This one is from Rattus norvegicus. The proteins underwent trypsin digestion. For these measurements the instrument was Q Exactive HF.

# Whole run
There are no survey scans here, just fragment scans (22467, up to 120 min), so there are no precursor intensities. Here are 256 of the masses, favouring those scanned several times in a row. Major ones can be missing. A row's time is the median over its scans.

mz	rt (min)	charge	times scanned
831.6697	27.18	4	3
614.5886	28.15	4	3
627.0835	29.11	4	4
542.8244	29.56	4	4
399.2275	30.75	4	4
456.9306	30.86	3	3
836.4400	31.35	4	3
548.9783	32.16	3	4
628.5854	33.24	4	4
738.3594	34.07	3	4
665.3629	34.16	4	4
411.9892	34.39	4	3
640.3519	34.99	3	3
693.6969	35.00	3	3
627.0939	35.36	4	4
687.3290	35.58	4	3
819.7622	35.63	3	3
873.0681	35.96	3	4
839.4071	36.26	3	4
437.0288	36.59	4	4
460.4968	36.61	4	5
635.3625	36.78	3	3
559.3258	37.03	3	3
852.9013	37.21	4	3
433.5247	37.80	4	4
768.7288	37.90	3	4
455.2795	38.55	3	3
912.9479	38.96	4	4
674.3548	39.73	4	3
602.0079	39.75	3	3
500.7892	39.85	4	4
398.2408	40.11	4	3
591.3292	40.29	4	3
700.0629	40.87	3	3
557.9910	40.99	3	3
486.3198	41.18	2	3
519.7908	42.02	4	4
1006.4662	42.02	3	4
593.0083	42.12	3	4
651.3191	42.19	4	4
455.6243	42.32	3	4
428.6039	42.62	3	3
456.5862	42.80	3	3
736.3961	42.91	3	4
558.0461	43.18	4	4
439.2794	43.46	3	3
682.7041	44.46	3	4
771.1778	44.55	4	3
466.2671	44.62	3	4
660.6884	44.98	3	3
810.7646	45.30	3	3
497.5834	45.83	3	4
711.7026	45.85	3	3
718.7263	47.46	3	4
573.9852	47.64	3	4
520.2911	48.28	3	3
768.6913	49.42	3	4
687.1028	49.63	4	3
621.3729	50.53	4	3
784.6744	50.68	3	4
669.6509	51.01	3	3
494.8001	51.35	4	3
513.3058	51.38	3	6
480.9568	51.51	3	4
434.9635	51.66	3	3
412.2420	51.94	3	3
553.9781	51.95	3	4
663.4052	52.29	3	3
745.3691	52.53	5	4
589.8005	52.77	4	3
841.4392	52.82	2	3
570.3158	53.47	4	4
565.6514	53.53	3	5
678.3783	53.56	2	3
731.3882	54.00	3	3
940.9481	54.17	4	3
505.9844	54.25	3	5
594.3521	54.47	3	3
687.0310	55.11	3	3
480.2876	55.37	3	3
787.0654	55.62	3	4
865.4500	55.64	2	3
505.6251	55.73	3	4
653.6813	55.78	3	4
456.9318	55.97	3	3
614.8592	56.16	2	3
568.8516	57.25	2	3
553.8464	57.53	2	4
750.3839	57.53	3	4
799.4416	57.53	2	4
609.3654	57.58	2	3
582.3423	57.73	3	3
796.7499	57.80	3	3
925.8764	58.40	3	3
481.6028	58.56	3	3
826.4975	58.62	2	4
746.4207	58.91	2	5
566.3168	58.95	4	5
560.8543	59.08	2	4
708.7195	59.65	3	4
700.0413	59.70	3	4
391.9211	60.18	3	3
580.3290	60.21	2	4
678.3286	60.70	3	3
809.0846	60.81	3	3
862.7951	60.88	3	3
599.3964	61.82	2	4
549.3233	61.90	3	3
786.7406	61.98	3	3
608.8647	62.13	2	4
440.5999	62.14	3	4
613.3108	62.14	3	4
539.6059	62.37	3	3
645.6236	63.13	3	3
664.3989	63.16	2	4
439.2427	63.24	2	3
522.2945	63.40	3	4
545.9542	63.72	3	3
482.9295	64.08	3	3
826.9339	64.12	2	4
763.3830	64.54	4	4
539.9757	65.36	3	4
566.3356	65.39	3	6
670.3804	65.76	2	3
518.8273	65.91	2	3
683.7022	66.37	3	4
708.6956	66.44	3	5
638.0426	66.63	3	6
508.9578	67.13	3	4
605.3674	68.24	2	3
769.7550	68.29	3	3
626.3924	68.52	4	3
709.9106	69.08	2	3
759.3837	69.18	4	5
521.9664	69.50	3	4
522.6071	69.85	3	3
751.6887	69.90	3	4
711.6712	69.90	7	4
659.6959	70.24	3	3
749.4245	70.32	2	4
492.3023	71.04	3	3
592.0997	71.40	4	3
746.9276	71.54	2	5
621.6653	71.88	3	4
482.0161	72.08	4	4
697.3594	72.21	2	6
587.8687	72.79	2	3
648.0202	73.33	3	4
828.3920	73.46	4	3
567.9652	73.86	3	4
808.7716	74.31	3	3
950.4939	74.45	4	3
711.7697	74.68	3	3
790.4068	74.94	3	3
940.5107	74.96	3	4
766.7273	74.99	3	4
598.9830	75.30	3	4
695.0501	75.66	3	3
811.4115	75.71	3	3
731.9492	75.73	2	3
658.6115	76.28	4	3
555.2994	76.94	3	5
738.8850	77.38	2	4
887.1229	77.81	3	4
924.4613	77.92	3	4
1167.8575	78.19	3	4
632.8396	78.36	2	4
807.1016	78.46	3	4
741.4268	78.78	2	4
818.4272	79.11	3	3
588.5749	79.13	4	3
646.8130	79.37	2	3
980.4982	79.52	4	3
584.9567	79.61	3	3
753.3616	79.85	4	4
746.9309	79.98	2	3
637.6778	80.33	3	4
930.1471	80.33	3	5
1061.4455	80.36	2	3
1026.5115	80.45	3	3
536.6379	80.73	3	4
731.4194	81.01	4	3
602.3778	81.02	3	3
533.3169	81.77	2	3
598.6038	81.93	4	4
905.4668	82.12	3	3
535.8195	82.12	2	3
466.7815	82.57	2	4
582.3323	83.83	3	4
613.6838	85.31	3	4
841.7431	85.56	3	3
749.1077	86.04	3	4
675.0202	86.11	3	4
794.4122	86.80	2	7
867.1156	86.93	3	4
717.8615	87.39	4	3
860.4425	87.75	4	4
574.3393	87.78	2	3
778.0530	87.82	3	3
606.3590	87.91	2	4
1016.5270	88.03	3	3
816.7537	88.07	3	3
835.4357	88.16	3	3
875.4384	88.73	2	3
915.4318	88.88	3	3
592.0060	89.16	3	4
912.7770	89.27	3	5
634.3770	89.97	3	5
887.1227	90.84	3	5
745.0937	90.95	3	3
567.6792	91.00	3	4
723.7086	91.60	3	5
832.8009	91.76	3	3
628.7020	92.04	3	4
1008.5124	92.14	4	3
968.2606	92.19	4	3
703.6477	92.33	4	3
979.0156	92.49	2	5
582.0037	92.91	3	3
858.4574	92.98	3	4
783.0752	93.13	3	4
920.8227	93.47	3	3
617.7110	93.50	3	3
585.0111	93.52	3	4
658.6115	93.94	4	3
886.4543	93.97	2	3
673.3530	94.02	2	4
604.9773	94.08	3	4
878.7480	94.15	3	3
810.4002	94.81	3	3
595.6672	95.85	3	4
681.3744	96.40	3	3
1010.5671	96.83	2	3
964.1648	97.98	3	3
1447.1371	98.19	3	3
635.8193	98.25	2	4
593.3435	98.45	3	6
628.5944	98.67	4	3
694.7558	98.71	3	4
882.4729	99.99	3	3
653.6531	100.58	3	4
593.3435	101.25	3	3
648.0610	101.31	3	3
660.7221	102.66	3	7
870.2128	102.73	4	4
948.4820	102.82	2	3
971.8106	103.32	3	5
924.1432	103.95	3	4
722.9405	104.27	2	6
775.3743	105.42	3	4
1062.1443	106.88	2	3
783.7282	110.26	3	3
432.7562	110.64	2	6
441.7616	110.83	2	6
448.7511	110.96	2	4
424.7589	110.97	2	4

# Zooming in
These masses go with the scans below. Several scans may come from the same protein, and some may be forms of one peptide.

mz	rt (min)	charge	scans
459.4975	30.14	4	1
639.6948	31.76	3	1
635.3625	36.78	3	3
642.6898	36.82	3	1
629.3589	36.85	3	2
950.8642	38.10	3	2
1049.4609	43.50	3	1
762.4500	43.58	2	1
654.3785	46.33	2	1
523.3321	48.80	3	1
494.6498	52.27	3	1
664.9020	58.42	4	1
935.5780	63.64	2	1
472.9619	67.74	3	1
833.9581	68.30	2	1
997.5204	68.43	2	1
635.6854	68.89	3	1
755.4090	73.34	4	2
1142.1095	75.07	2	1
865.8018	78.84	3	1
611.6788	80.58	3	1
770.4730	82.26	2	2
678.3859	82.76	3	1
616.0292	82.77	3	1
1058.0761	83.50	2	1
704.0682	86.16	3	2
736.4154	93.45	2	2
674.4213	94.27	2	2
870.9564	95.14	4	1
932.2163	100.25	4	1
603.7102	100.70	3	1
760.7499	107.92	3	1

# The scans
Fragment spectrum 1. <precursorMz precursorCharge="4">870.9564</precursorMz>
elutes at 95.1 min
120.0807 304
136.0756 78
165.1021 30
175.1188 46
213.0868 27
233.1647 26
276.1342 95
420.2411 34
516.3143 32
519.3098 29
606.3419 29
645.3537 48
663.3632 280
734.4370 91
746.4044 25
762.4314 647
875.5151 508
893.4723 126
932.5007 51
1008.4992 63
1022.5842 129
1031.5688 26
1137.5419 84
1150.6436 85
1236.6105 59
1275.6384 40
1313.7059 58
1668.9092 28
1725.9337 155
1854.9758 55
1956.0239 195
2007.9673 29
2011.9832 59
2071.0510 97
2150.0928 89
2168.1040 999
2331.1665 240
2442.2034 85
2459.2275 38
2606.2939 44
Best hit: (tmtpro)-DVSGVLFQYPDTEGK(tmtpro)VEDFTELVER [99%]
Source protein: Glycine cleavage system P protein (Gldc, A0A8I6AWV3)
Annotated peaks: 120.0807: imm(F) | 136.0756: imm(Y) | 175.1188: y1 | 213.0868: internal PD | 276.1342: internal FQ | 420.2411: b1 | 516.3143: y4 | 519.3098: b2 | 606.3419: b3 | 645.3537: y5 | 663.3632: b4 | 734.4370: a5 | 746.4044: y6 | 762.4314: b5 | 875.5151: b6 | 893.4723: y7 | 932.5007: internal PDTEGK(tmtpro) | 1008.4992: y8 | 1022.5842: b7 | 1137.5419: y9 | 1150.6436: b8 | 1236.6105: y10 | 1313.7059: b9 | 1668.9092: y11 | 1725.9337: y12 | 1854.9758: y13 | 1956.0239: y14 | 2071.0510: y15 | 2150.0928: y16-H2O | 2168.1040: y16 | 2331.1665: y17 | 2442.2034: y18-NH3 | 2459.2275: y18 | 2606.2939: y19

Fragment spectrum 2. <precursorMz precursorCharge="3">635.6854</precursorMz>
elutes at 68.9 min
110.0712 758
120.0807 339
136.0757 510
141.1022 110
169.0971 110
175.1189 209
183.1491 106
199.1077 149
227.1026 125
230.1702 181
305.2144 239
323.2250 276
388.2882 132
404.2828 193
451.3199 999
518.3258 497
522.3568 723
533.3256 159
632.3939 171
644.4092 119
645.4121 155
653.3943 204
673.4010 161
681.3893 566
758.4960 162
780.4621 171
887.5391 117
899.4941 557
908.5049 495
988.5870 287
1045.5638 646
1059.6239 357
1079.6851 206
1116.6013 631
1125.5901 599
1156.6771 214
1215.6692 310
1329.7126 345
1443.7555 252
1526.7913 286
Best hit: (tmtpro)-VNYVPEPENSALLR [99%]
Source protein: 26S proteasome non-ATPase regulatory subunit 2 (Psmd2, Q4FZT9)
Annotated peaks: 136.0757: imm(Y) | 175.1189: y1 | 305.2144: whole tag | 404.2828: b1 | 518.3258: b2 | 653.3943: a3 | 673.4010: y6 | 681.3893: b3 | 780.4621: b4 | 899.4941: y8 | 1125.5901: y10

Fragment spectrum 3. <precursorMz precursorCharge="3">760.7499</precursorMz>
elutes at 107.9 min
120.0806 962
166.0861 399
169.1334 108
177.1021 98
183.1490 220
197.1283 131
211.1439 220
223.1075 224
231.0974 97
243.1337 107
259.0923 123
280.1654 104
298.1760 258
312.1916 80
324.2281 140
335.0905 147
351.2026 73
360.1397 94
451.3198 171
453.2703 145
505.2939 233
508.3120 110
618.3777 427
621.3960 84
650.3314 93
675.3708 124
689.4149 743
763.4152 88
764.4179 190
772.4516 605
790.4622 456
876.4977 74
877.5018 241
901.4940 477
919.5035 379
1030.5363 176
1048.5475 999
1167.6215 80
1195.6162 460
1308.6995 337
Best hit: (tmtpro)-AELATEEFLPVTPILEGF [99%]
Source protein: 26S proteasome non-ATPase regulatory subunit 2 (Psmd2, Q4FZT9)
Annotated peaks: 120.0806: imm(F) | 166.0861: y1 | 169.1334: internal PV-CO | 183.1490: internal LP-CO | 197.1283: internal PV | 211.1439: internal LP | 223.1075: y2 | 231.0974: internal TE | 243.1337: internal EL | 259.0923: internal EE | 280.1654: internal PVT-H2O | 298.1760: internal PVT | 312.1916: internal TPI | 324.2281: internal PIL | 360.1397: internal TEE | 453.2703: internal PILE | 505.2939: b2 | 508.3120: internal PVTPI | 618.3777: b3 | 621.3960: internal PVTPIL | 675.3708: y6 | 689.4149: b4 | 772.4516: b5-H2O | 790.4622: b5 | 901.4940: b6-H2O | 919.5035: b6 | 1030.5363: b7-H2O | 1048.5475: b7 | 1167.6215: a8 | 1195.6162: b8 | 1308.6995: b9

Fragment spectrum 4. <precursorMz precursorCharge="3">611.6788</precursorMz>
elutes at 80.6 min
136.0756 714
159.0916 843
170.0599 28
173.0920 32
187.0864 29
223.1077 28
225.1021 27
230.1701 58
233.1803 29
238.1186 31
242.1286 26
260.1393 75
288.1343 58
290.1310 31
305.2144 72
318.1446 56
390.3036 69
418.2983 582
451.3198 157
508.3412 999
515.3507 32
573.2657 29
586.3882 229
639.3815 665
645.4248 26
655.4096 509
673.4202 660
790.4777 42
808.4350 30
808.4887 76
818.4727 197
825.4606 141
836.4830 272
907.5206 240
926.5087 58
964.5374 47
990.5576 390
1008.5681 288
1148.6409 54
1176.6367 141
Best hit: (tmtpro)-LPASYATWMGK(tmtpro) [99%]
Source protein: Xaa-Pro dipeptidase (Pepd, Q5I0D7)
Annotated peaks: 136.0756: imm(Y) | 159.0916: imm(W) | 173.0920: internal AT | 260.1393: internal TW-CO | 288.1343: internal TW | 305.2144: whole tag | 390.3036: a1 | 418.2983: b1 | 451.3198: y1 | 508.3412: y2 | 515.3507: b2 | 586.3882: b3 | 639.3815: y3 | 645.4248: a4 | 655.4096: b4-H2O | 673.4202: b4 | 808.4350: y4-NH3 | 808.4887: a5 | 818.4727: b5-H2O | 825.4606: y4 | 836.4830: b5 | 907.5206: b6 | 926.5087: y5 | 990.5576: b7-H2O | 1008.5681: b7 | 1176.6367: b8-H2O

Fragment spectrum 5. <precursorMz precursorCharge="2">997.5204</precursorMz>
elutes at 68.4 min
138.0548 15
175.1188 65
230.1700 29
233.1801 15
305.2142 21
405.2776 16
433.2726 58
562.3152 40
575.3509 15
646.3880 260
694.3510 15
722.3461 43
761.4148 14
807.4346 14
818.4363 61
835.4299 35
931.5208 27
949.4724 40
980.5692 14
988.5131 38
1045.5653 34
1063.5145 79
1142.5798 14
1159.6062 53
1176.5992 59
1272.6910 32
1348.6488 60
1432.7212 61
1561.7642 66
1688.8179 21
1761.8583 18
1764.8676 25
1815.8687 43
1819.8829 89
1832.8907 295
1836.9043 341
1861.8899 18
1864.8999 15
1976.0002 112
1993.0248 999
Best hit: (tmtpro)-QEC(cam)LNNIGDASSLIR [99%]
Source protein: Transportin 2 (Tnpo2, D3ZER6)
Annotated peaks: 175.1188: y1 | 305.2142: whole tag | 405.2776: a1 | 433.2726: b1 | 562.3152: b2 | 575.3509: y5 | 646.3880: y6 | 694.3510: a3 | 722.3461: b3 | 761.4148: y7 | 807.4346: a4 | 818.4363: y8 | 835.4299: b4 | 931.5208: y9 | 949.4724: b5 | 988.5131: precursor-H2O 2+ | 1045.5653: y10 | 1063.5145: b6 | 1142.5798: y11-NH3 | 1159.6062: y11 | 1176.5992: b7 | 1272.6910: y12 | 1348.6488: b9 | 1432.7212: y13 | 1561.7642: y14 | 1688.8179: b13-H2O

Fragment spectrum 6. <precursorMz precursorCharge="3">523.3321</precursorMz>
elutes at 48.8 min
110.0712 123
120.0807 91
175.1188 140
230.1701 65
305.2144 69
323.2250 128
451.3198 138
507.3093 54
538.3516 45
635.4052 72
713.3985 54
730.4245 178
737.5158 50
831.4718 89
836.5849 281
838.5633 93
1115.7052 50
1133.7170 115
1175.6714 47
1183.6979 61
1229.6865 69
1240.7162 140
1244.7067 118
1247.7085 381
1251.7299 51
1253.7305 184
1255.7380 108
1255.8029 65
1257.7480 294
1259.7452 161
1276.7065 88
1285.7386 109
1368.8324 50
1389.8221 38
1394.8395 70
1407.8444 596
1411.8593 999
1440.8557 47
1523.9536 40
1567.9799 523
Best hit: (tmtpro)-K(tmtpro)TPPTLFR [90%]
Source protein: Phospholipid-transporting ATPase (Atp8a2, A0A8I5ZQP3)
Annotated peaks: 120.0807: imm(F) | 175.1188: y1 | 305.2144: whole tag | 713.3985: y6-NH3 | 730.4245: y6 | 737.5158: b1 | 831.4718: y7 | 838.5633: b2 | 1115.7052: b5-H2O | 1133.7170: b5 | 1567.9799: precursor

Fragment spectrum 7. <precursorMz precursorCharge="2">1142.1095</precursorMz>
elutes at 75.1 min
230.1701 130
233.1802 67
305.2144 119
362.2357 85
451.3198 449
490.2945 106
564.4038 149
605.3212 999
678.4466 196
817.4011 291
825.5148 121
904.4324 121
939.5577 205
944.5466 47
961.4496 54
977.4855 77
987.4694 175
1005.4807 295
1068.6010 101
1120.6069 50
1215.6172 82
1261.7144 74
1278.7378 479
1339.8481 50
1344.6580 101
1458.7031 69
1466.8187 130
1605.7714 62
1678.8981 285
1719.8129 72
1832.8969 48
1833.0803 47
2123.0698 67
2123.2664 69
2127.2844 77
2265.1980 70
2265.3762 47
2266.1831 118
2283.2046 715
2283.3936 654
Best hit: (tmtpro)-GQDPDSTPLENFNIK(tmtpro) [99%]
Source protein: Disheveled-associated activator of morphogenesis 1 (Daam1, A0A8I6GM04)
Annotated peaks: 305.2144: whole tag | 362.2357: b1 | 451.3198: y1 | 490.2945: b2 | 564.4038: y2 | 605.3212: b3 | 678.4466: y3 | 817.4011: b5 | 825.5148: y4 | 904.4324: b6 | 939.5577: y5 | 977.4855: a7 | 987.4694: b7-H2O | 1005.4807: b7 | 1068.6010: y6 | 1215.6172: b9 | 1261.7144: y8-NH3 | 1278.7378: y8 | 1344.6580: b10 | 1458.7031: b11 | 1466.8187: y10 | 1605.7714: b12 | 1678.8981: y12 | 1719.8129: b13 | 1832.8969: b14 | 2283.2046: precursor

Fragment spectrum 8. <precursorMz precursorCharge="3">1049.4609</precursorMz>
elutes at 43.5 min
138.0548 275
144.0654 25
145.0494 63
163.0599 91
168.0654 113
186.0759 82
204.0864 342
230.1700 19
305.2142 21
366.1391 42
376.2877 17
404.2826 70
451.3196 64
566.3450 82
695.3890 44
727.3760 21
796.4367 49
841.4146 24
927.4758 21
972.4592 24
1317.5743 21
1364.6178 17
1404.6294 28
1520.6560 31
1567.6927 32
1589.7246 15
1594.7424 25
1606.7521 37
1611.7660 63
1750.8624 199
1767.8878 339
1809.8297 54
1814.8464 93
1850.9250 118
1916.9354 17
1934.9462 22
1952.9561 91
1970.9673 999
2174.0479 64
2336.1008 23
Best hit: (tmtpro)-VYC(cam)N(HexNAc2Hex6)MTEDK(tmtpro) [90%]
Source protein: Contactin associated protein 2 (Cntnap2, A0A8I6GH02)
Annotated peaks: 138.0548: HexNAc fragment | 144.0654: HexNAc fragment | 168.0654: HexNAc-2H2O | 186.0759: HexNAc-H2O | 204.0864: HexNAc | 305.2142: whole tag | 366.1391: HexHexNAc | 376.2877: a1 | 404.2826: b1 | 451.3196: y1 | 566.3450: y2 | 695.3890: y3 | 727.3760: b3 | 796.4367: y4 | 841.4146: b4 | 927.4758: y5 | 972.4592: b5 | 1317.5743: b8 | 1364.6178: y8 | 1767.8878: Y0 | 1970.9673: Y1 | 2174.0479: Y2 | 2336.1008: Y3

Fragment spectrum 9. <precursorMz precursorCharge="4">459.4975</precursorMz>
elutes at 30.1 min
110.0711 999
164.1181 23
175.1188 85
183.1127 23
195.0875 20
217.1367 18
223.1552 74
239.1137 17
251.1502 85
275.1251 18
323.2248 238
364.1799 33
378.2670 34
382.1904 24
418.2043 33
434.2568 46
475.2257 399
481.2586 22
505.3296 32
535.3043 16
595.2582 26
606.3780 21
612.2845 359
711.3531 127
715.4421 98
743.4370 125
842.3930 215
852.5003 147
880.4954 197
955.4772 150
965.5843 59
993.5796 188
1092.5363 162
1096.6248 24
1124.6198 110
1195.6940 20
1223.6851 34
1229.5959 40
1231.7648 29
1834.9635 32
Best hit: (tmtpro)-VTTHHLMVHGNER [99%]
Source protein: Clathrin coat assembly protein AP180 (Snap91, Q05140)
Annotated peaks: 110.0711: imm(H) | 175.1188: y1 | 195.0875: internal HG | 223.1552: internal HL-CO | 239.1137: internal TH | 251.1502: internal HL | 275.1251: internal HH | 382.1904: internal HLM | 418.2043: y3 | 475.2257: y4 | 481.2586: internal HLMV | 505.3296: b2 | 595.2582: y5-NH3 | 606.3780: b3 | 612.2845: y5 | 711.3531: y6 | 715.4421: a4 | 743.4370: b4 | 842.3930: y7 | 852.5003: a5 | 880.4954: b5 | 955.4772: y8 | 965.5843: a6 | 993.5796: b6 | 1092.5363: y9 | 1096.6248: a7 | 1124.6198: b7 | 1195.6940: a8 | 1223.6851: b8 | 1229.5959: y10 | 1834.9635: precursor

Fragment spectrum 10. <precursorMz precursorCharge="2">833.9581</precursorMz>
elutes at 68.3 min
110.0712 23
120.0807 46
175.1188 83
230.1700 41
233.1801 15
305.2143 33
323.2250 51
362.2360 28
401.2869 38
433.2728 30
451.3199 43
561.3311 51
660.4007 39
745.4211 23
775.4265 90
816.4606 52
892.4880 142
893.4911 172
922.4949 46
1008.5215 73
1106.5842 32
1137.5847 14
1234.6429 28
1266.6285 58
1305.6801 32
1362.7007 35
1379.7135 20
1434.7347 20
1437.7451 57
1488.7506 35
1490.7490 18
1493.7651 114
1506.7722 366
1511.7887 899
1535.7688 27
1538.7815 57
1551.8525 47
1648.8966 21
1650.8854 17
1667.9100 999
Best hit: (tmtpro)-GAQVDFSQELIR [99%]
Source protein: Iron-sulfur cluster assembly 2 homolog, mitochondrial (Isca2, A0A8I5ZSL2)
Annotated peaks: 120.0807: imm(F) | 175.1188: y1 | 305.2143: whole tag | 362.2360: b1 | 401.2869: y3 | 433.2728: b2 | 561.3311: b3 | 660.4007: b4 | 745.4211: y6 | 775.4265: b5 | 892.4880: y7 | 922.4949: b6 | 1106.5842: y9 | 1137.5847: b8 | 1234.6429: y10 | 1266.6285: b9 | 1305.6801: y11 | 1379.7135: b10

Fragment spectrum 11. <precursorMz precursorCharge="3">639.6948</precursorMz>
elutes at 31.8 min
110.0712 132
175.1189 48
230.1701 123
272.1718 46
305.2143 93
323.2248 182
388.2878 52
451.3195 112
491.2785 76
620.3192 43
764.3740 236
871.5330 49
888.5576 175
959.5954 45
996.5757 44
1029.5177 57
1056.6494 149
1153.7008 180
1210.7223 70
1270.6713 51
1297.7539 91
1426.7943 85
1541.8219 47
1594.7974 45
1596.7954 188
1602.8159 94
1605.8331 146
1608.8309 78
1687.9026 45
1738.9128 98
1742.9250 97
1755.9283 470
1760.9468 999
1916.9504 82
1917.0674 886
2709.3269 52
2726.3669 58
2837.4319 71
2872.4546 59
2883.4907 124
Best hit: (tmtpro)-ADESGPPAPSK(tmtpro)PR [99%]
Source protein: Sister chromatid cohesion protein PDS5 homolog A (Pds5a, A4L9P7)
Annotated peaks: 175.1189: y1 | 272.1718: y2 | 305.2143: whole tag | 491.2785: b2 | 620.3192: b3 | 764.3740: b5 | 871.5330: y5-NH3 | 888.5576: y5 | 959.5954: y6 | 1029.5177: b8 | 1056.6494: y7 | 1153.7008: y8 | 1210.7223: y9 | 1297.7539: y10 | 1426.7943: y11 | 1541.8219: y12 | 1917.0674: precursor

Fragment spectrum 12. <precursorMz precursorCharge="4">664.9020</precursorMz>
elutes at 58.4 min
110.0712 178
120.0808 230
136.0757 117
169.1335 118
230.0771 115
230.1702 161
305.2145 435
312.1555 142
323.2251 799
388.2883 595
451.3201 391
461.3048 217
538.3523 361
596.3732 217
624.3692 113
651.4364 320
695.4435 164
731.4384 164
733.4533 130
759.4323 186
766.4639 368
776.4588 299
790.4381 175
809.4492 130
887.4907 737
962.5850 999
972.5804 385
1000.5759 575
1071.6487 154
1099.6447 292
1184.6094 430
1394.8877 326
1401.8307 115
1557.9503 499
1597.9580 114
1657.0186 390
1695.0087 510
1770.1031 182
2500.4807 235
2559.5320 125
Best hit: (tmtpro)-PGGGSVQIVYK(tmtpro)PVDLSK(tmtpro) [99%]
Source protein: Microtubule-associated protein (Mapt, F1LST4)
Annotated peaks: 136.0757: imm(Y) | 305.2145: whole tag | 312.1555: internal PVD | 451.3201: y1 | 538.3523: y2 | 596.3732: internal YK(tmtpro) | 651.4364: y3 | 695.4435: internal VYK(tmtpro) | 731.4384: a6 | 759.4323: b6 | 766.4639: y4 | 887.4907: b7 | 962.5850: y6 | 972.5804: a8 | 1000.5759: b8 | 1071.6487: a9 | 1099.6447: b9 | 1394.8877: y7 | 1557.9503: y8 | 1657.0186: y9 | 1695.0087: b11 | 1770.1031: y10

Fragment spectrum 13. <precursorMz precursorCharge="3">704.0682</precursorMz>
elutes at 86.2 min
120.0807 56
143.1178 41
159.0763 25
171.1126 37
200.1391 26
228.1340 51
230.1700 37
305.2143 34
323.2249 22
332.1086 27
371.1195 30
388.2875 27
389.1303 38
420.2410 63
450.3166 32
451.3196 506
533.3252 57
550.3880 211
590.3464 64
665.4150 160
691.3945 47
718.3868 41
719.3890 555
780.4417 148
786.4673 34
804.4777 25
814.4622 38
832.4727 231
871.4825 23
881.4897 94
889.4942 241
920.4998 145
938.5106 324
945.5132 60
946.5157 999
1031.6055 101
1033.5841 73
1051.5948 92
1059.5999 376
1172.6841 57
Best hit: (tmtpro)-DLGEIGGIIGTN(deam)DVK(tmtpro) [99%]
Source protein: Kinesin heavy chain isoform 5C (Kif5c, P56536)
Annotated peaks: 143.1178: internal LG-CO | 159.0763: internal GT | 171.1126: internal LG | 228.1340: internal IGG | 305.2143: whole tag | 332.1086: internal TN(deam)D | 389.1303: internal GTN(deam)D | 420.2410: b1 | 451.3196: y1 | 533.3252: b2 | 550.3880: y2 | 590.3464: b3 | 665.4150: y3 | 691.3945: a4 | 719.3890: b4 | 780.4417: y4 | 804.4777: a5 | 814.4622: b5-H2O | 832.4727: b5 | 871.4825: b6-H2O | 881.4897: y5 | 889.4942: b6 | 920.4998: y6-H2O | 938.5106: y6 | 946.5157: b7 | 1031.6055: a8 | 1033.5841: y7-H2O | 1051.5948: y7 | 1059.5999: b8 | 1172.6841: b9

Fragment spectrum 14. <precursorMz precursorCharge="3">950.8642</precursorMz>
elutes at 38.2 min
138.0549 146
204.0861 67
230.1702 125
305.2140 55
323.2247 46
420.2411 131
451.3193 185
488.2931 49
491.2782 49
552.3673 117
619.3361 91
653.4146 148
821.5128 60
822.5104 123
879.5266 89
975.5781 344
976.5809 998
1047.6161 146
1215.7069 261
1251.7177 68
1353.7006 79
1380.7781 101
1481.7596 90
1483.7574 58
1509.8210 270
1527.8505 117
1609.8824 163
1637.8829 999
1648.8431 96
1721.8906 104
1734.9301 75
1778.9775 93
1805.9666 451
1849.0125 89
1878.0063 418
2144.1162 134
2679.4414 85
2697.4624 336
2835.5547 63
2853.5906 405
Best hit: (tmtpro)-DAQAEK(tmtpro)QEQPAAPGPATTK(tmtpro) [99%]
Source protein: Cell cycle exit and neuronal differentiation protein 1 (Cend1, Q5FVI4)
Annotated peaks: 305.2140: whole tag | 420.2411: b1 | 451.3193: y1 | 488.2931: y7 2+ | 491.2782: b2 | 552.3673: y2 | 619.3361: b3 | 653.4146: y3 | 975.5781: y7 | 1251.7177: b6

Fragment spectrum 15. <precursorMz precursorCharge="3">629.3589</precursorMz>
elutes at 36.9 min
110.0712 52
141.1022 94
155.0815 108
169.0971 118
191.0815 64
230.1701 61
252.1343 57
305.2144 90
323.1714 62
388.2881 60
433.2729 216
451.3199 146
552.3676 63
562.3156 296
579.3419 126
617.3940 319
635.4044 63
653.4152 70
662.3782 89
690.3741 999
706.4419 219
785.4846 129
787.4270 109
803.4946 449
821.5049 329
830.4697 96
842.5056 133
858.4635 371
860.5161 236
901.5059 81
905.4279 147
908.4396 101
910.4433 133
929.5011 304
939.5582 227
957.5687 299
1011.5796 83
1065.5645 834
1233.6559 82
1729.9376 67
Best hit: no peptide assigned

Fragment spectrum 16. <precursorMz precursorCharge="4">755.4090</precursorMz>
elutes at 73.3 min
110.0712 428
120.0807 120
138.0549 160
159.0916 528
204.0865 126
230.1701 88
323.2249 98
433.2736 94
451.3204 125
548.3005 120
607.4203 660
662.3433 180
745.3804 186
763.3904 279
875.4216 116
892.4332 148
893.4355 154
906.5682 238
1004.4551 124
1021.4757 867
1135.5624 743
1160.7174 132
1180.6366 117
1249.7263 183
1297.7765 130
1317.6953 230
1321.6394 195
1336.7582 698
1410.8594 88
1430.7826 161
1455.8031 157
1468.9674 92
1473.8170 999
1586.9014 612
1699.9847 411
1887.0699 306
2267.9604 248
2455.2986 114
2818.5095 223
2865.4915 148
Best hit: (tmtpro)-QDNTEELWLLHSNIDAIDK(tmtpro)R [90%]
Source protein: Myotubularin-related protein 9 (Mtmr9, A6K6G4)
Annotated peaks: 110.0712: imm(H) | 159.0916: imm(W) | 433.2736: b1 | 548.3005: b2 | 607.4203: y2 | 662.3433: b3 | 745.3804: b4-H2O | 763.3904: b4 | 892.4332: b5 | 893.4355: b5 iso1 | 906.5682: y5 | 1004.4551: b6-NH3 | 1021.4757: b6

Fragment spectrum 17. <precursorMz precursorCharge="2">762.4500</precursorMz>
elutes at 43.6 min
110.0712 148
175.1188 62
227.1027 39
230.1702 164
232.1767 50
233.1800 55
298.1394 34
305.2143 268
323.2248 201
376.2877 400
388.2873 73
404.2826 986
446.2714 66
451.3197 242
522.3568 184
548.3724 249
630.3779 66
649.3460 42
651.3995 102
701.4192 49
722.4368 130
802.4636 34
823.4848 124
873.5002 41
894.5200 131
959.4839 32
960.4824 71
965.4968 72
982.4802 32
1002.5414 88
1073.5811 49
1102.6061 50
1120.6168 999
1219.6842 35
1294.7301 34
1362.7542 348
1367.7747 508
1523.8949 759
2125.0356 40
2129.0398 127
Best hit: (tmtpro)-VPQ(deam)ATAEAK(tmtpro) [98%]
Source protein: Cell cycle exit and neuronal differentiation protein 1 (Cend1, Q5FVI4)
Annotated peaks: 227.1027: internal PQ(deam) | 298.1394: internal PQ(deam)A | 305.2143: whole tag | 376.2877: a1 | 404.2826: b1 | 451.3197: y1 | 522.3568: y2 | 630.3779: b3 | 651.3995: y3 | 701.4192: b4 | 722.4368: y4 | 802.4636: b5 | 823.4848: y5 | 873.5002: b6 | 894.5200: y6 | 1002.5414: b7 | 1073.5811: b8 | 1102.6061: y8-H2O | 1120.6168: y8 | 1523.8949: precursor

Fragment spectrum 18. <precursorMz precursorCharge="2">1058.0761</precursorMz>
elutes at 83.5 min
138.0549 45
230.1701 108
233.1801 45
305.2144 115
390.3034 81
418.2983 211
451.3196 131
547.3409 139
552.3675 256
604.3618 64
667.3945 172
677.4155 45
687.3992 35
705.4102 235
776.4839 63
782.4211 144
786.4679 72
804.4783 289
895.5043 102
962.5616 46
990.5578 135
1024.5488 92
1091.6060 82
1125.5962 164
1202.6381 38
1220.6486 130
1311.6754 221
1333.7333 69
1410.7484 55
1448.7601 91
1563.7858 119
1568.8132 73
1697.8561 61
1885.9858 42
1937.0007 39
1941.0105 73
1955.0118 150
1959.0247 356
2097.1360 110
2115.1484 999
Best hit: (tmtpro)-LEGTVWTEIDDTK(tmtpro) [99%]
Source protein: Disheveled-associated activator of morphogenesis 1 (Daam1, A0A8I6GM04)
Annotated peaks: 305.2144: whole tag | 390.3034: a1 | 418.2983: b1 | 451.3196: y1 | 547.3409: b2 | 552.3675: y2 | 604.3618: b3 | 667.3945: y3 | 677.4155: a4 | 687.3992: b4-H2O | 705.4102: b4 | 776.4839: a5 | 782.4211: y4 | 786.4679: b5-H2O | 804.4783: b5 | 895.5043: y5 | 962.5616: a6 | 990.5578: b6 | 1024.5488: y6 | 1091.6060: b7 | 1125.5962: y7 | 1202.6381: b8-H2O | 1220.6486: b8 | 1311.6754: y8 | 1333.7333: b9 | 1410.7484: y9 | 1448.7601: b10 | 1563.7858: b11 | 1568.8132: y11 | 1697.8561: y12 | 2115.1484: precursor

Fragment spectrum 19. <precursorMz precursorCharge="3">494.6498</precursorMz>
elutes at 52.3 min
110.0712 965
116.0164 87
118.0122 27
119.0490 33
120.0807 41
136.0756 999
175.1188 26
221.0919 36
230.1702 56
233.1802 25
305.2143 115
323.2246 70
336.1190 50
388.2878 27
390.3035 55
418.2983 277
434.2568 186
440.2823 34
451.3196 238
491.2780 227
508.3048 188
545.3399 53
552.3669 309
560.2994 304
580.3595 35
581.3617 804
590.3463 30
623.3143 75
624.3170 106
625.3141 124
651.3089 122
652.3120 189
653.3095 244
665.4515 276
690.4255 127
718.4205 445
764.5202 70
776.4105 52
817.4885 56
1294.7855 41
Best hit: (tmtpro)-LYHVLTK(tmtpro) [50%]; or (tmtpro)-IYHVLTK(tmtpro) [50%]
The sequence fits with Ile and with Leu.
Source protein: Family with sequence similarity 120 member C (Fam120c, A0A8I6A052)
Annotated peaks, assuming the first: 110.0712: imm(H) | 136.0756: imm(Y) | 305.2143: whole tag | 390.3035: a1 | 418.2983: b1 | 451.3196: y1 | 552.3669: y2 | 581.3617: b2 | 665.4515: y3 | 690.4255: a3 | 718.4205: b3 | 764.5202: y4 | 817.4885: b4

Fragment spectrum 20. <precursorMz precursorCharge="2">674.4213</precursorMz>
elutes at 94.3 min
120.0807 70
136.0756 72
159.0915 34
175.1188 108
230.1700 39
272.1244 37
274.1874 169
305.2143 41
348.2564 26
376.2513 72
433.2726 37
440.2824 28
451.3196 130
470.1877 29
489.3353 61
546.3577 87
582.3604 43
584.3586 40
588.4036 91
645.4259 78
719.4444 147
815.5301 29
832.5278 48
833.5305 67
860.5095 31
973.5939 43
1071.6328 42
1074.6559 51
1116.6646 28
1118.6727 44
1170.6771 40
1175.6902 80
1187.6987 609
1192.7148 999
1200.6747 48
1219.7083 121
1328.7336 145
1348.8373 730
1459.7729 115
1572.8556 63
Best hit: (tmtpro)-ALVMLLEVR [99%]
Source protein: Transportin 2 (Tnpo2, D3ZER6)
Annotated peaks: 175.1188: y1 | 274.1874: y2 | 305.2143: whole tag | 348.2564: a1 | 376.2513: b1 | 489.3353: b2 | 588.4036: b3 | 719.4444: b4 | 832.5278: b5 | 1074.6559: b7

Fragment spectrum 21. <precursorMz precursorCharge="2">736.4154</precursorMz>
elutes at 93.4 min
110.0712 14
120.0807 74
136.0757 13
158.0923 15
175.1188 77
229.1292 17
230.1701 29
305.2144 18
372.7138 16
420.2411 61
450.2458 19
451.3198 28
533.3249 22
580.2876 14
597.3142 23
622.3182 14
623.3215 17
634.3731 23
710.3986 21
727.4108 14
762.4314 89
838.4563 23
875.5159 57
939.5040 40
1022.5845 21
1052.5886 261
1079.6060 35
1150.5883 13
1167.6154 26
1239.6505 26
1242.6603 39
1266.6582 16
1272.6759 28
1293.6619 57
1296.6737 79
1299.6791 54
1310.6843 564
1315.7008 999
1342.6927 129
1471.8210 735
Best hit: (tmtpro)-DLTQLFGFAR [99%]
Source protein: Dipeptidyl peptidase 2 (Dpp7, Q9EPB1)
Annotated peaks: 120.0807: imm(F) | 158.0923: y1-NH3 | 175.1188: y1 | 229.1292: y2-NH3 | 305.2144: whole tag | 420.2411: b1 | 450.2458: y4 | 533.3249: b2 | 580.2876: y5-NH3 | 597.3142: y5 | 634.3731: b3 | 710.3986: y6 | 727.4108: precursor-H2O 2+ | 762.4314: b4 | 838.4563: y7 | 875.5159: b5 | 939.5040: y8 | 1022.5845: b6 | 1052.5886: y9 | 1079.6060: b7 | 1471.8210: precursor

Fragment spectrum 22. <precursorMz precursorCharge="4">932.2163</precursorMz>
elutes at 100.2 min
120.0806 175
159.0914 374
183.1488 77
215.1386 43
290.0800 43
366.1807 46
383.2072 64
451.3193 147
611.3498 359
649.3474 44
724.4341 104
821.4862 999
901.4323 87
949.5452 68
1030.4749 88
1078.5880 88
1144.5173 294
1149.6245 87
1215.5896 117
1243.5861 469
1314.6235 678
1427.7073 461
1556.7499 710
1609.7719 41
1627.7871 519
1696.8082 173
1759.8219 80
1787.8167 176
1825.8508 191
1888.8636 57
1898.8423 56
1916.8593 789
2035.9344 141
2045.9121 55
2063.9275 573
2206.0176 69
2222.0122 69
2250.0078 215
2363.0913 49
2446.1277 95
Best hit: (tmtpro)-TQDHDENVALEAC(cam)EFWLTLAEQPIC(cam)K(tmtpro) [99%]
Source protein: Transportin 2 (Tnpo2, D3ZER6)
Annotated peaks: 120.0806: imm(F) | 159.0914: imm(W) | 215.1386: internal LT | 290.0800: internal C(cam)E | 451.3193: y1 | 611.3498: y2 | 649.3474: b3 | 724.4341: y3 | 821.4862: y4 | 901.4323: b5 | 949.5452: y5 | 1030.4749: b6 | 1078.5880: y6 | 1144.5173: b7 | 1149.6245: y7 | 1215.5896: a8 | 1243.5861: b8 | 1314.6235: b9 | 1427.7073: b10 | 1556.7499: b11 | 1609.7719: b12-H2O | 1627.7871: b12 | 1759.8219: a13 | 1787.8167: b13 | 1888.8636: a14 | 1898.8423: b14-H2O | 1916.8593: b14 | 2035.9344: a15 | 2045.9121: b15-H2O | 2063.9275: b15 | 2222.0122: a16 | 2250.0078: b16 | 2363.0913: b17 | 2446.1277: b18-H2O

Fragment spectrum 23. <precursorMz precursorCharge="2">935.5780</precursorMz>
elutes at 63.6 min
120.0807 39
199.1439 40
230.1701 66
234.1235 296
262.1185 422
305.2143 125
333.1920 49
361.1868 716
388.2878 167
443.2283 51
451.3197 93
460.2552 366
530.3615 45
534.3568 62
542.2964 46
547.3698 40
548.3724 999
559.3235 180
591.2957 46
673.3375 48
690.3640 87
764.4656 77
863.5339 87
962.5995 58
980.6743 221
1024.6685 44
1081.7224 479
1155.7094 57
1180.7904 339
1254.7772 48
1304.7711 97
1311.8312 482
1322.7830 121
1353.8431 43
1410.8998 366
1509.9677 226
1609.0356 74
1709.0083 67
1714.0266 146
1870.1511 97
Best hit: NFVVVMVTK(tmtpro)PK(tmtpro) [99%]
Source protein: UV excision repair protein RAD23 homolog B (Rad23b, Q4KMA2)
Annotated peaks: 120.0807: imm(F) | 199.1439: internal VV | 234.1235: a2 | 262.1185: b2 | 305.2143: whole tag | 333.1920: a3 | 361.1868: b3 | 443.2283: b4-NH3 | 451.3197: y1 | 460.2552: b4 | 530.3615: y2-H2O | 534.3568: internal TK(tmtpro) | 542.2964: b5-NH3 | 548.3724: y2 | 559.3235: b5 | 673.3375: b6-NH3 | 690.3640: b6 | 764.4656: internal MVTK(tmtpro) | 980.6743: y3 | 1081.7224: y4 | 1180.7904: y5 | 1304.7711: b9-H2O | 1311.8312: y6 | 1322.7830: b9 | 1410.8998: y7 | 1509.9677: y8 | 1609.0356: y9 | 1870.1511: precursor

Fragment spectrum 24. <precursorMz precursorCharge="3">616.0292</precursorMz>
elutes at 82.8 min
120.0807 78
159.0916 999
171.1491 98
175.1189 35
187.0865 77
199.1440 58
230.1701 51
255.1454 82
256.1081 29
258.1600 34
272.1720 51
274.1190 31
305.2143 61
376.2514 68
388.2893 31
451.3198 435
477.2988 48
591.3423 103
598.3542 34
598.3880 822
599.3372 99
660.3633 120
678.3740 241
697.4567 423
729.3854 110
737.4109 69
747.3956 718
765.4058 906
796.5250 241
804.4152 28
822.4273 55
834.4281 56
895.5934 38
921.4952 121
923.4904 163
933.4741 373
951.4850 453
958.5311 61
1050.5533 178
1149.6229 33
Best hit: (tmtpro)-ATNSSWVVVFK(tmtpro) [99%]
Source protein: Clathrin coat assembly protein AP180 (Snap91, Q05140)
Annotated peaks: 120.0807: imm(F) | 159.0916: imm(W) | 171.1491: internal VV-CO | 199.1440: internal VV | 256.1081: internal SW-H2O | 274.1190: internal SW | 305.2143: whole tag | 376.2514: b1 | 451.3198: y1 | 477.2988: b2 | 591.3423: b3 | 598.3880: y2 | 660.3633: b4-H2O | 678.3740: b4 | 697.4567: y3 | 737.4109: a5 | 747.3956: b5-H2O | 765.4058: b5 | 796.5250: y4 | 895.5934: y5 | 923.4904: a6 | 933.4741: b6-H2O | 951.4850: b6 | 1050.5533: b7 | 1149.6229: b8

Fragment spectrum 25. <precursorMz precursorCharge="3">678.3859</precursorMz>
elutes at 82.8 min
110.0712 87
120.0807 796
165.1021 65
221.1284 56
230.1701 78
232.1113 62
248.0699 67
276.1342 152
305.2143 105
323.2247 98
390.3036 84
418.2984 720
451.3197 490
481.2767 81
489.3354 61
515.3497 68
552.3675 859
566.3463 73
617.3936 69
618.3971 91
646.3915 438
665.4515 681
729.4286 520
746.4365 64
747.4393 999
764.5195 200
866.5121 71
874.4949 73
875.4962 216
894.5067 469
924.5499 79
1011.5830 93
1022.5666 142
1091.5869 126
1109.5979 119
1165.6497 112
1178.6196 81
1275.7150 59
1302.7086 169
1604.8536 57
Best hit: (tmtpro)-LPMTFQSC(cam)VITK(tmtpro) [99%]
Source protein: Thrombospondin type-1 domain-containing protein 7A (Thsd7a, F1MA97)
Annotated peaks: 120.0807: imm(F) | 248.0699: internal SC(cam) | 276.1342: internal FQ | 305.2143: whole tag | 390.3036: a1 | 418.2984: b1 | 451.3197: y1 | 515.3497: b2 | 552.3675: y2 | 618.3971: a3 | 646.3915: b3 | 665.4515: y3 | 729.4286: b4-H2O | 747.4393: b4 | 764.5195: y4 | 866.5121: a5 | 894.5067: b5 | 924.5499: y5 | 1011.5830: y6 | 1022.5666: b6 | 1091.5869: b7-H2O | 1109.5979: b7

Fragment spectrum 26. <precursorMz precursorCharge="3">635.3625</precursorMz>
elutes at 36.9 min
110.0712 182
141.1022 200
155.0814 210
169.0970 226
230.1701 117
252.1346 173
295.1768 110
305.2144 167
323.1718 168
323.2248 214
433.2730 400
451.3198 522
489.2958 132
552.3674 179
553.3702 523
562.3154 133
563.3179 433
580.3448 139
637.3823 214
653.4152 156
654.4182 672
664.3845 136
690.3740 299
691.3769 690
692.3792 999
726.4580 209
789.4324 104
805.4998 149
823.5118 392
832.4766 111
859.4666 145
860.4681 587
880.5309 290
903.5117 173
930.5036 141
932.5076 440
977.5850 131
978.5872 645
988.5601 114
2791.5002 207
Against scan 14, this peptide measures about 946.51 Da lighter. Recurring here: that scan's y1, y2 and y3.
Best hit: (tmtpro)-QEQPAAPGPATTK(tmtpro) [99%]
Source protein: Cell cycle exit and neuronal differentiation protein 1 (Cend1, Q5FVI4)
Annotated peaks: 305.2144: whole tag | 433.2730: b1 | 451.3198: y1 | 552.3674: y2 | 562.3154: b2 | 653.4152: y3 | 690.3740: b3

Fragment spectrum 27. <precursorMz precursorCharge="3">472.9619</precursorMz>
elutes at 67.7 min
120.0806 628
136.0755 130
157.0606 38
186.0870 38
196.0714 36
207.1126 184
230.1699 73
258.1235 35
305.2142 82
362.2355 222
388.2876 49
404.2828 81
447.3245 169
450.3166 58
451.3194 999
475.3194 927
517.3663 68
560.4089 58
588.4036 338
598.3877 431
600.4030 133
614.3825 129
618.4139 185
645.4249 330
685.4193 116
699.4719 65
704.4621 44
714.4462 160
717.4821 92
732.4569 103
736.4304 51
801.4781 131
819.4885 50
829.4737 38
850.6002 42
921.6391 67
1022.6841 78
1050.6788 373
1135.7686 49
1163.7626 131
Best hit: (tmtpro)-GLLGSSFK(tmtpro) [99%]
Source protein: Glycine cleavage system P protein (Gldc, A0A8I6AWV3)
Annotated peaks: 120.0806: imm(F) | 305.2142: whole tag | 362.2355: b1 | 447.3245: a2 | 451.3194: y1 | 475.3194: b2 | 560.4089: a3 | 588.4036: b3 | 598.3877: y2 | 645.4249: b4 | 685.4193: y3 | 704.4621: a5 | 714.4462: b5-H2O | 732.4569: b5 | 801.4781: b6-H2O | 819.4885: b6 | 829.4737: y5

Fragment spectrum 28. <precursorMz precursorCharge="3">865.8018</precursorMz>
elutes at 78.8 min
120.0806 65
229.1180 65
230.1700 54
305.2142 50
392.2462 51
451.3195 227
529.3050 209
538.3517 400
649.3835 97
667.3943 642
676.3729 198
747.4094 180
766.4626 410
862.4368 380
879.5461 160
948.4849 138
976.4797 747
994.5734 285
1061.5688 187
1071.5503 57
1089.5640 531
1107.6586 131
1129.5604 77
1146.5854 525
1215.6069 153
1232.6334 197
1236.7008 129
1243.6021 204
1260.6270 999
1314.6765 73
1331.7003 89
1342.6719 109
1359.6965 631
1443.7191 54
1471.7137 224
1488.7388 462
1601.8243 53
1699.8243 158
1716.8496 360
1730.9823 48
Best hit: (tmtpro)-SHFADNLGNVEIDLVESK(tmtpro) [99%]
Source protein: Contactin associated protein 2 (Cntnap2, A0A8I6GH02)
Annotated peaks: 120.0806: imm(F) | 229.1180: internal VE | 305.2142: whole tag | 392.2462: b1 | 451.3195: y1 | 529.3050: b2 | 538.3517: y2 | 649.3835: y3-H2O | 667.3943: y3 | 676.3729: b3 | 747.4094: b4 | 766.4626: y4 | 862.4368: b5 | 879.5461: y5 | 948.4849: a6 | 976.4797: b6 | 994.5734: y6 | 1061.5688: a7 | 1071.5503: b7-H2O | 1089.5640: b7 | 1107.6586: y7 | 1129.5604: b8-NH3 | 1146.5854: b8 | 1232.6334: a9 | 1236.7008: y8 | 1243.6021: b9-NH3 | 1260.6270: b9 | 1331.7003: a10 | 1342.6719: b10-NH3 | 1359.6965: b10 | 1471.7137: b11-NH3 | 1488.7388: b11 | 1601.8243: b12 | 1699.8243: b13-NH3 | 1716.8496: b13

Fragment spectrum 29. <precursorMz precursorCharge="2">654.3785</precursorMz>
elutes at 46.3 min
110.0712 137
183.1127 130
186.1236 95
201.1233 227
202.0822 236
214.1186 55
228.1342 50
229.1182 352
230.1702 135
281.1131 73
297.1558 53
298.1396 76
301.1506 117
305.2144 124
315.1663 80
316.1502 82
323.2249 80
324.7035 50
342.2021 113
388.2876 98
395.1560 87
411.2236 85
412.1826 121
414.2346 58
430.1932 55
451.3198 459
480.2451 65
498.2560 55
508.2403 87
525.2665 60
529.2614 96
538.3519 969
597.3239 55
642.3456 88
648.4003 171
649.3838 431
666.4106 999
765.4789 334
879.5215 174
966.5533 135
Best hit: LDLSNVQSK(tmtpro) [99%]
Source protein: Microtubule-associated protein (Mapt, F1LST4)
Annotated peaks: 186.1236: internal NV-CO | 201.1233: a2 | 202.0822: internal SN | 214.1186: internal NV | 228.1342: internal VQ | 229.1182: b2 | 297.1558: internal LSN-H2O | 298.1396: internal DLS-H2O | 301.1506: internal SNV | 305.2144: whole tag | 315.1663: internal LSN | 316.1502: internal DLS | 342.2021: b3 | 411.2236: b4-H2O | 414.2346: internal LSNV | 430.1932: internal DLSN | 451.3198: y1 | 525.2665: b5-H2O | 538.3519: y2 | 642.3456: b6 | 648.4003: y3-H2O | 649.3838: y3-NH3 | 666.4106: y3 | 765.4789: y4 | 879.5215: y5 | 966.5533: y6

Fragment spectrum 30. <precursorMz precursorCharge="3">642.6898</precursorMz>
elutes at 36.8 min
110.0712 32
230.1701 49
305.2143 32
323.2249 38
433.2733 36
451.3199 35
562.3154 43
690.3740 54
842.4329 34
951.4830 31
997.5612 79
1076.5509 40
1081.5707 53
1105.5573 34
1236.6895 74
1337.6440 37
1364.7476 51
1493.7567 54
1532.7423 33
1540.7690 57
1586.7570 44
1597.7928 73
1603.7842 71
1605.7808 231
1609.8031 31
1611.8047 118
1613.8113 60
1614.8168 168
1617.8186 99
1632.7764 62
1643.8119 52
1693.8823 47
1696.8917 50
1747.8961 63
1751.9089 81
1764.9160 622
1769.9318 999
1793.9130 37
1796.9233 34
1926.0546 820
Best hit: not identified

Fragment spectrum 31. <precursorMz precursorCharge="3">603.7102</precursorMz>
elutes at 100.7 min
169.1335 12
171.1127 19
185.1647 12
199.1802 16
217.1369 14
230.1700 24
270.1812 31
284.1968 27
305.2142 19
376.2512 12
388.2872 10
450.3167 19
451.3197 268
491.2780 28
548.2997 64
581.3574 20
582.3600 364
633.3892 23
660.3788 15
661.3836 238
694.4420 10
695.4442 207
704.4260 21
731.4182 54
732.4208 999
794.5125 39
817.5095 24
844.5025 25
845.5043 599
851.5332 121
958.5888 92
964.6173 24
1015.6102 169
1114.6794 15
Best hit: (tmtpro)-ADGLAIIGVLMK(tmtpro) [99%]
Source protein: Carbonic anhydrase 1 (Ca1, B0BNN3)
Annotated peaks: 171.1127: internal GL | 270.1812: internal IGV | 284.1968: internal IIG | 305.2142: whole tag | 376.2512: b1 | 451.3197: y1 | 491.2780: b2 | 548.2997: b3 | 582.3600: y2 | 633.3892: a4 | 661.3836: b4 | 695.4442: y3 | 704.4260: a5 | 732.4208: b5 | 794.5125: y4 | 817.5095: a6 | 845.5043: b6 | 851.5332: y5 | 958.5888: b7 | 964.6173: y6 | 1015.6102: b8 | 1114.6794: b9

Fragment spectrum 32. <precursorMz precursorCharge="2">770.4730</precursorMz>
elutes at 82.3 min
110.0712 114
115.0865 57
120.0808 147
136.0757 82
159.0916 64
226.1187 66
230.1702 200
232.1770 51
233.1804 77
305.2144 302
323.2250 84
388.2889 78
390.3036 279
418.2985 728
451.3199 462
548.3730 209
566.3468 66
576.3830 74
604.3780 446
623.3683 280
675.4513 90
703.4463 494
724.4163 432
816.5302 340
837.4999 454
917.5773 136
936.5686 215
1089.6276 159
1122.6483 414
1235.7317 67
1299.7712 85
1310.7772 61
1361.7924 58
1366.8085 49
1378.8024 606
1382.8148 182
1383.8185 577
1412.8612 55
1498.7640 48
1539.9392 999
Best hit: (tmtpro)-IWVLTGDK(tmtpro) [90%]; or (tmtpro)-LWVLTGDK(tmtpro) [5%]
The sequence fits with Ile and with Leu.
Source protein: Phospholipid-transporting ATPase (Atp8a2, A0A8I5ZQP3)
Annotated peaks, assuming the first: 159.0916: imm(W) | 305.2144: whole tag | 390.3036: a1 | 418.2985: b1 | 451.3199: y1 | 566.3468: y2 | 576.3830: a2 | 604.3780: b2 | 623.3683: y3 | 675.4513: a3 | 703.4463: b3 | 724.4163: y4 | 816.5302: b4 | 837.4999: y5 | 917.5773: b5 | 936.5686: y6 | 1089.6276: b7 | 1122.6483: y7 | 1539.9392: precursor

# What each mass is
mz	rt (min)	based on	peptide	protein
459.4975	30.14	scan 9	(tmtpro)-VTTHHLMVHGNER	Snap91
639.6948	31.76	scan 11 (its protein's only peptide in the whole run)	(tmtpro)-ADESGPPAPSK(tmtpro)PR	Pds5a (rests on one peptide)
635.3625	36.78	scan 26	(tmtpro)-QEQPAAPGPATTK(tmtpro)	Cend1
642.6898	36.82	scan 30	unknown	-
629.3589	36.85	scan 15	unknown	-
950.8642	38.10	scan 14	(tmtpro)-DAQAEK(tmtpro)QEQPAAPGPATTK(tmtpro)	Cend1
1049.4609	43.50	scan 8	(tmtpro)-VYC(cam)N(HexNAc2Hex6)MTEDK(tmtpro)	Cntnap2
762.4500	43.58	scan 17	(tmtpro)-VPQ(deam)ATAEAK(tmtpro)	Cend1
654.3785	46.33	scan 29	LDLSNVQSK(tmtpro)	Mapt
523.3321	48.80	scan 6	(tmtpro)-K(tmtpro)TPPTLFR	Atp8a2
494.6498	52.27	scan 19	(tmtpro)-LYHVLTK(tmtpro) (I or L uncertain)	Fam120c
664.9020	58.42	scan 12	(tmtpro)-PGGGSVQIVYK(tmtpro)PVDLSK(tmtpro)	Mapt
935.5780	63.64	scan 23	NFVVVMVTK(tmtpro)PK(tmtpro)	Rad23b
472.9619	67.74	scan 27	(tmtpro)-GLLGSSFK(tmtpro)	Gldc
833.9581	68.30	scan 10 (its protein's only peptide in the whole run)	(tmtpro)-GAQVDFSQELIR	Isca2 (rests on one peptide)
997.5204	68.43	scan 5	(tmtpro)-QEC(cam)LNNIGDASSLIR	Tnpo2
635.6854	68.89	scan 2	(tmtpro)-VNYVPEPENSALLR	Psmd2
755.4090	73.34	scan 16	(tmtpro)-QDNTEELWLLHSNIDAIDK(tmtpro)R	Mtmr9
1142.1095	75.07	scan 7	(tmtpro)-GQDPDSTPLENFNIK(tmtpro)	Daam1
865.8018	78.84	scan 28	(tmtpro)-SHFADNLGNVEIDLVESK(tmtpro)	Cntnap2
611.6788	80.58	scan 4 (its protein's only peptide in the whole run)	(tmtpro)-LPASYATWMGK(tmtpro)	Pepd (rests on one peptide)
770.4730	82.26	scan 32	(tmtpro)-IWVLTGDK(tmtpro)	Atp8a2
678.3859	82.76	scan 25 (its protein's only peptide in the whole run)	(tmtpro)-LPMTFQSC(cam)VITK(tmtpro)	Thsd7a (rests on one peptide)
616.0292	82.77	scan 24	(tmtpro)-ATNSSWVVVFK(tmtpro)	Snap91
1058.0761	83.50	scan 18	(tmtpro)-LEGTVWTEIDDTK(tmtpro)	Daam1
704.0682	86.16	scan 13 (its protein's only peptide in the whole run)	(tmtpro)-DLGEIGGIIGTN(deam)DVK(tmtpro)	Kif5c (rests on one peptide)
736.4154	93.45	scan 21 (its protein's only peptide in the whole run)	(tmtpro)-DLTQLFGFAR	Dpp7 (rests on one peptide)
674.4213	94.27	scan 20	(tmtpro)-ALVMLLEVR	Tnpo2
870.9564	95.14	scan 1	(tmtpro)-DVSGVLFQYPDTEGK(tmtpro)VEDFTELVER	Gldc
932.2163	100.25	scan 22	(tmtpro)-TQDHDENVALEAC(cam)EFWLTLAEQPIC(cam)K(tmtpro)	Tnpo2
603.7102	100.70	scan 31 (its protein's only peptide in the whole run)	(tmtpro)-ADGLAIIGVLMK(tmtpro)	Ca1 (rests on one peptide)
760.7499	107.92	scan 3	(tmtpro)-AELATEEFLPVTPILEGF	Psmd2

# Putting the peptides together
- Scans 1 and 27: 2 peptides of Glycine cleavage system P protein (Gldc, A0A8I6AWV3). These scans cover residues 262-286 and 511-518 of its 1012 residues.
- Scans 2 and 3: 2 peptides of 26S proteasome non-ATPase regulatory subunit 2 (Psmd2, Q4FZT9). These scans cover residues 237-250 and 880-897 of its 908 residues.
- Scans 5, 20 and 22: 3 peptides of Transportin 2 (Tnpo2, D3ZER6). These scans cover residues 91-105, 236-244 and 263-288 of its 913 residues.
- Scans 6 and 32: 2 peptides of Phospholipid-transporting ATPase (Atp8a2, A0A8I5ZQP3). These scans cover residues 701-708 and 1140-1147 of its 1188 residues.
- Scans 7 and 18: 2 peptides of Disheveled-associated activator of morphogenesis 1 (Daam1, A0A8I6GM04). These scans cover residues 419-433 and 623-635 of its 1078 residues.
- Scans 8 and 28: 2 peptides of Contactin associated protein 2 (Cntnap2, A0A8I6GH02). These scans cover residues 413-430 and 627-635 of its 1332 residues.
- Scans 9 and 24: 2 peptides of Clathrin coat assembly protein AP180 (Snap91, Q05140). These scans cover residues 67-77 and 80-92 of its 915 residues.
- Scans 12 and 29: 2 peptides of Microtubule-associated protein (Mapt, F1LST4). These scans cover residues 593-601 and 612-628 of its 775 residues.
- Scans 14, 17 and 26: 3 peptides of Cell cycle exit and neuronal differentiation protein 1 (Cend1, Q5FVI4). These scans cover residues 17-25 and 43-61 of its 149 residues.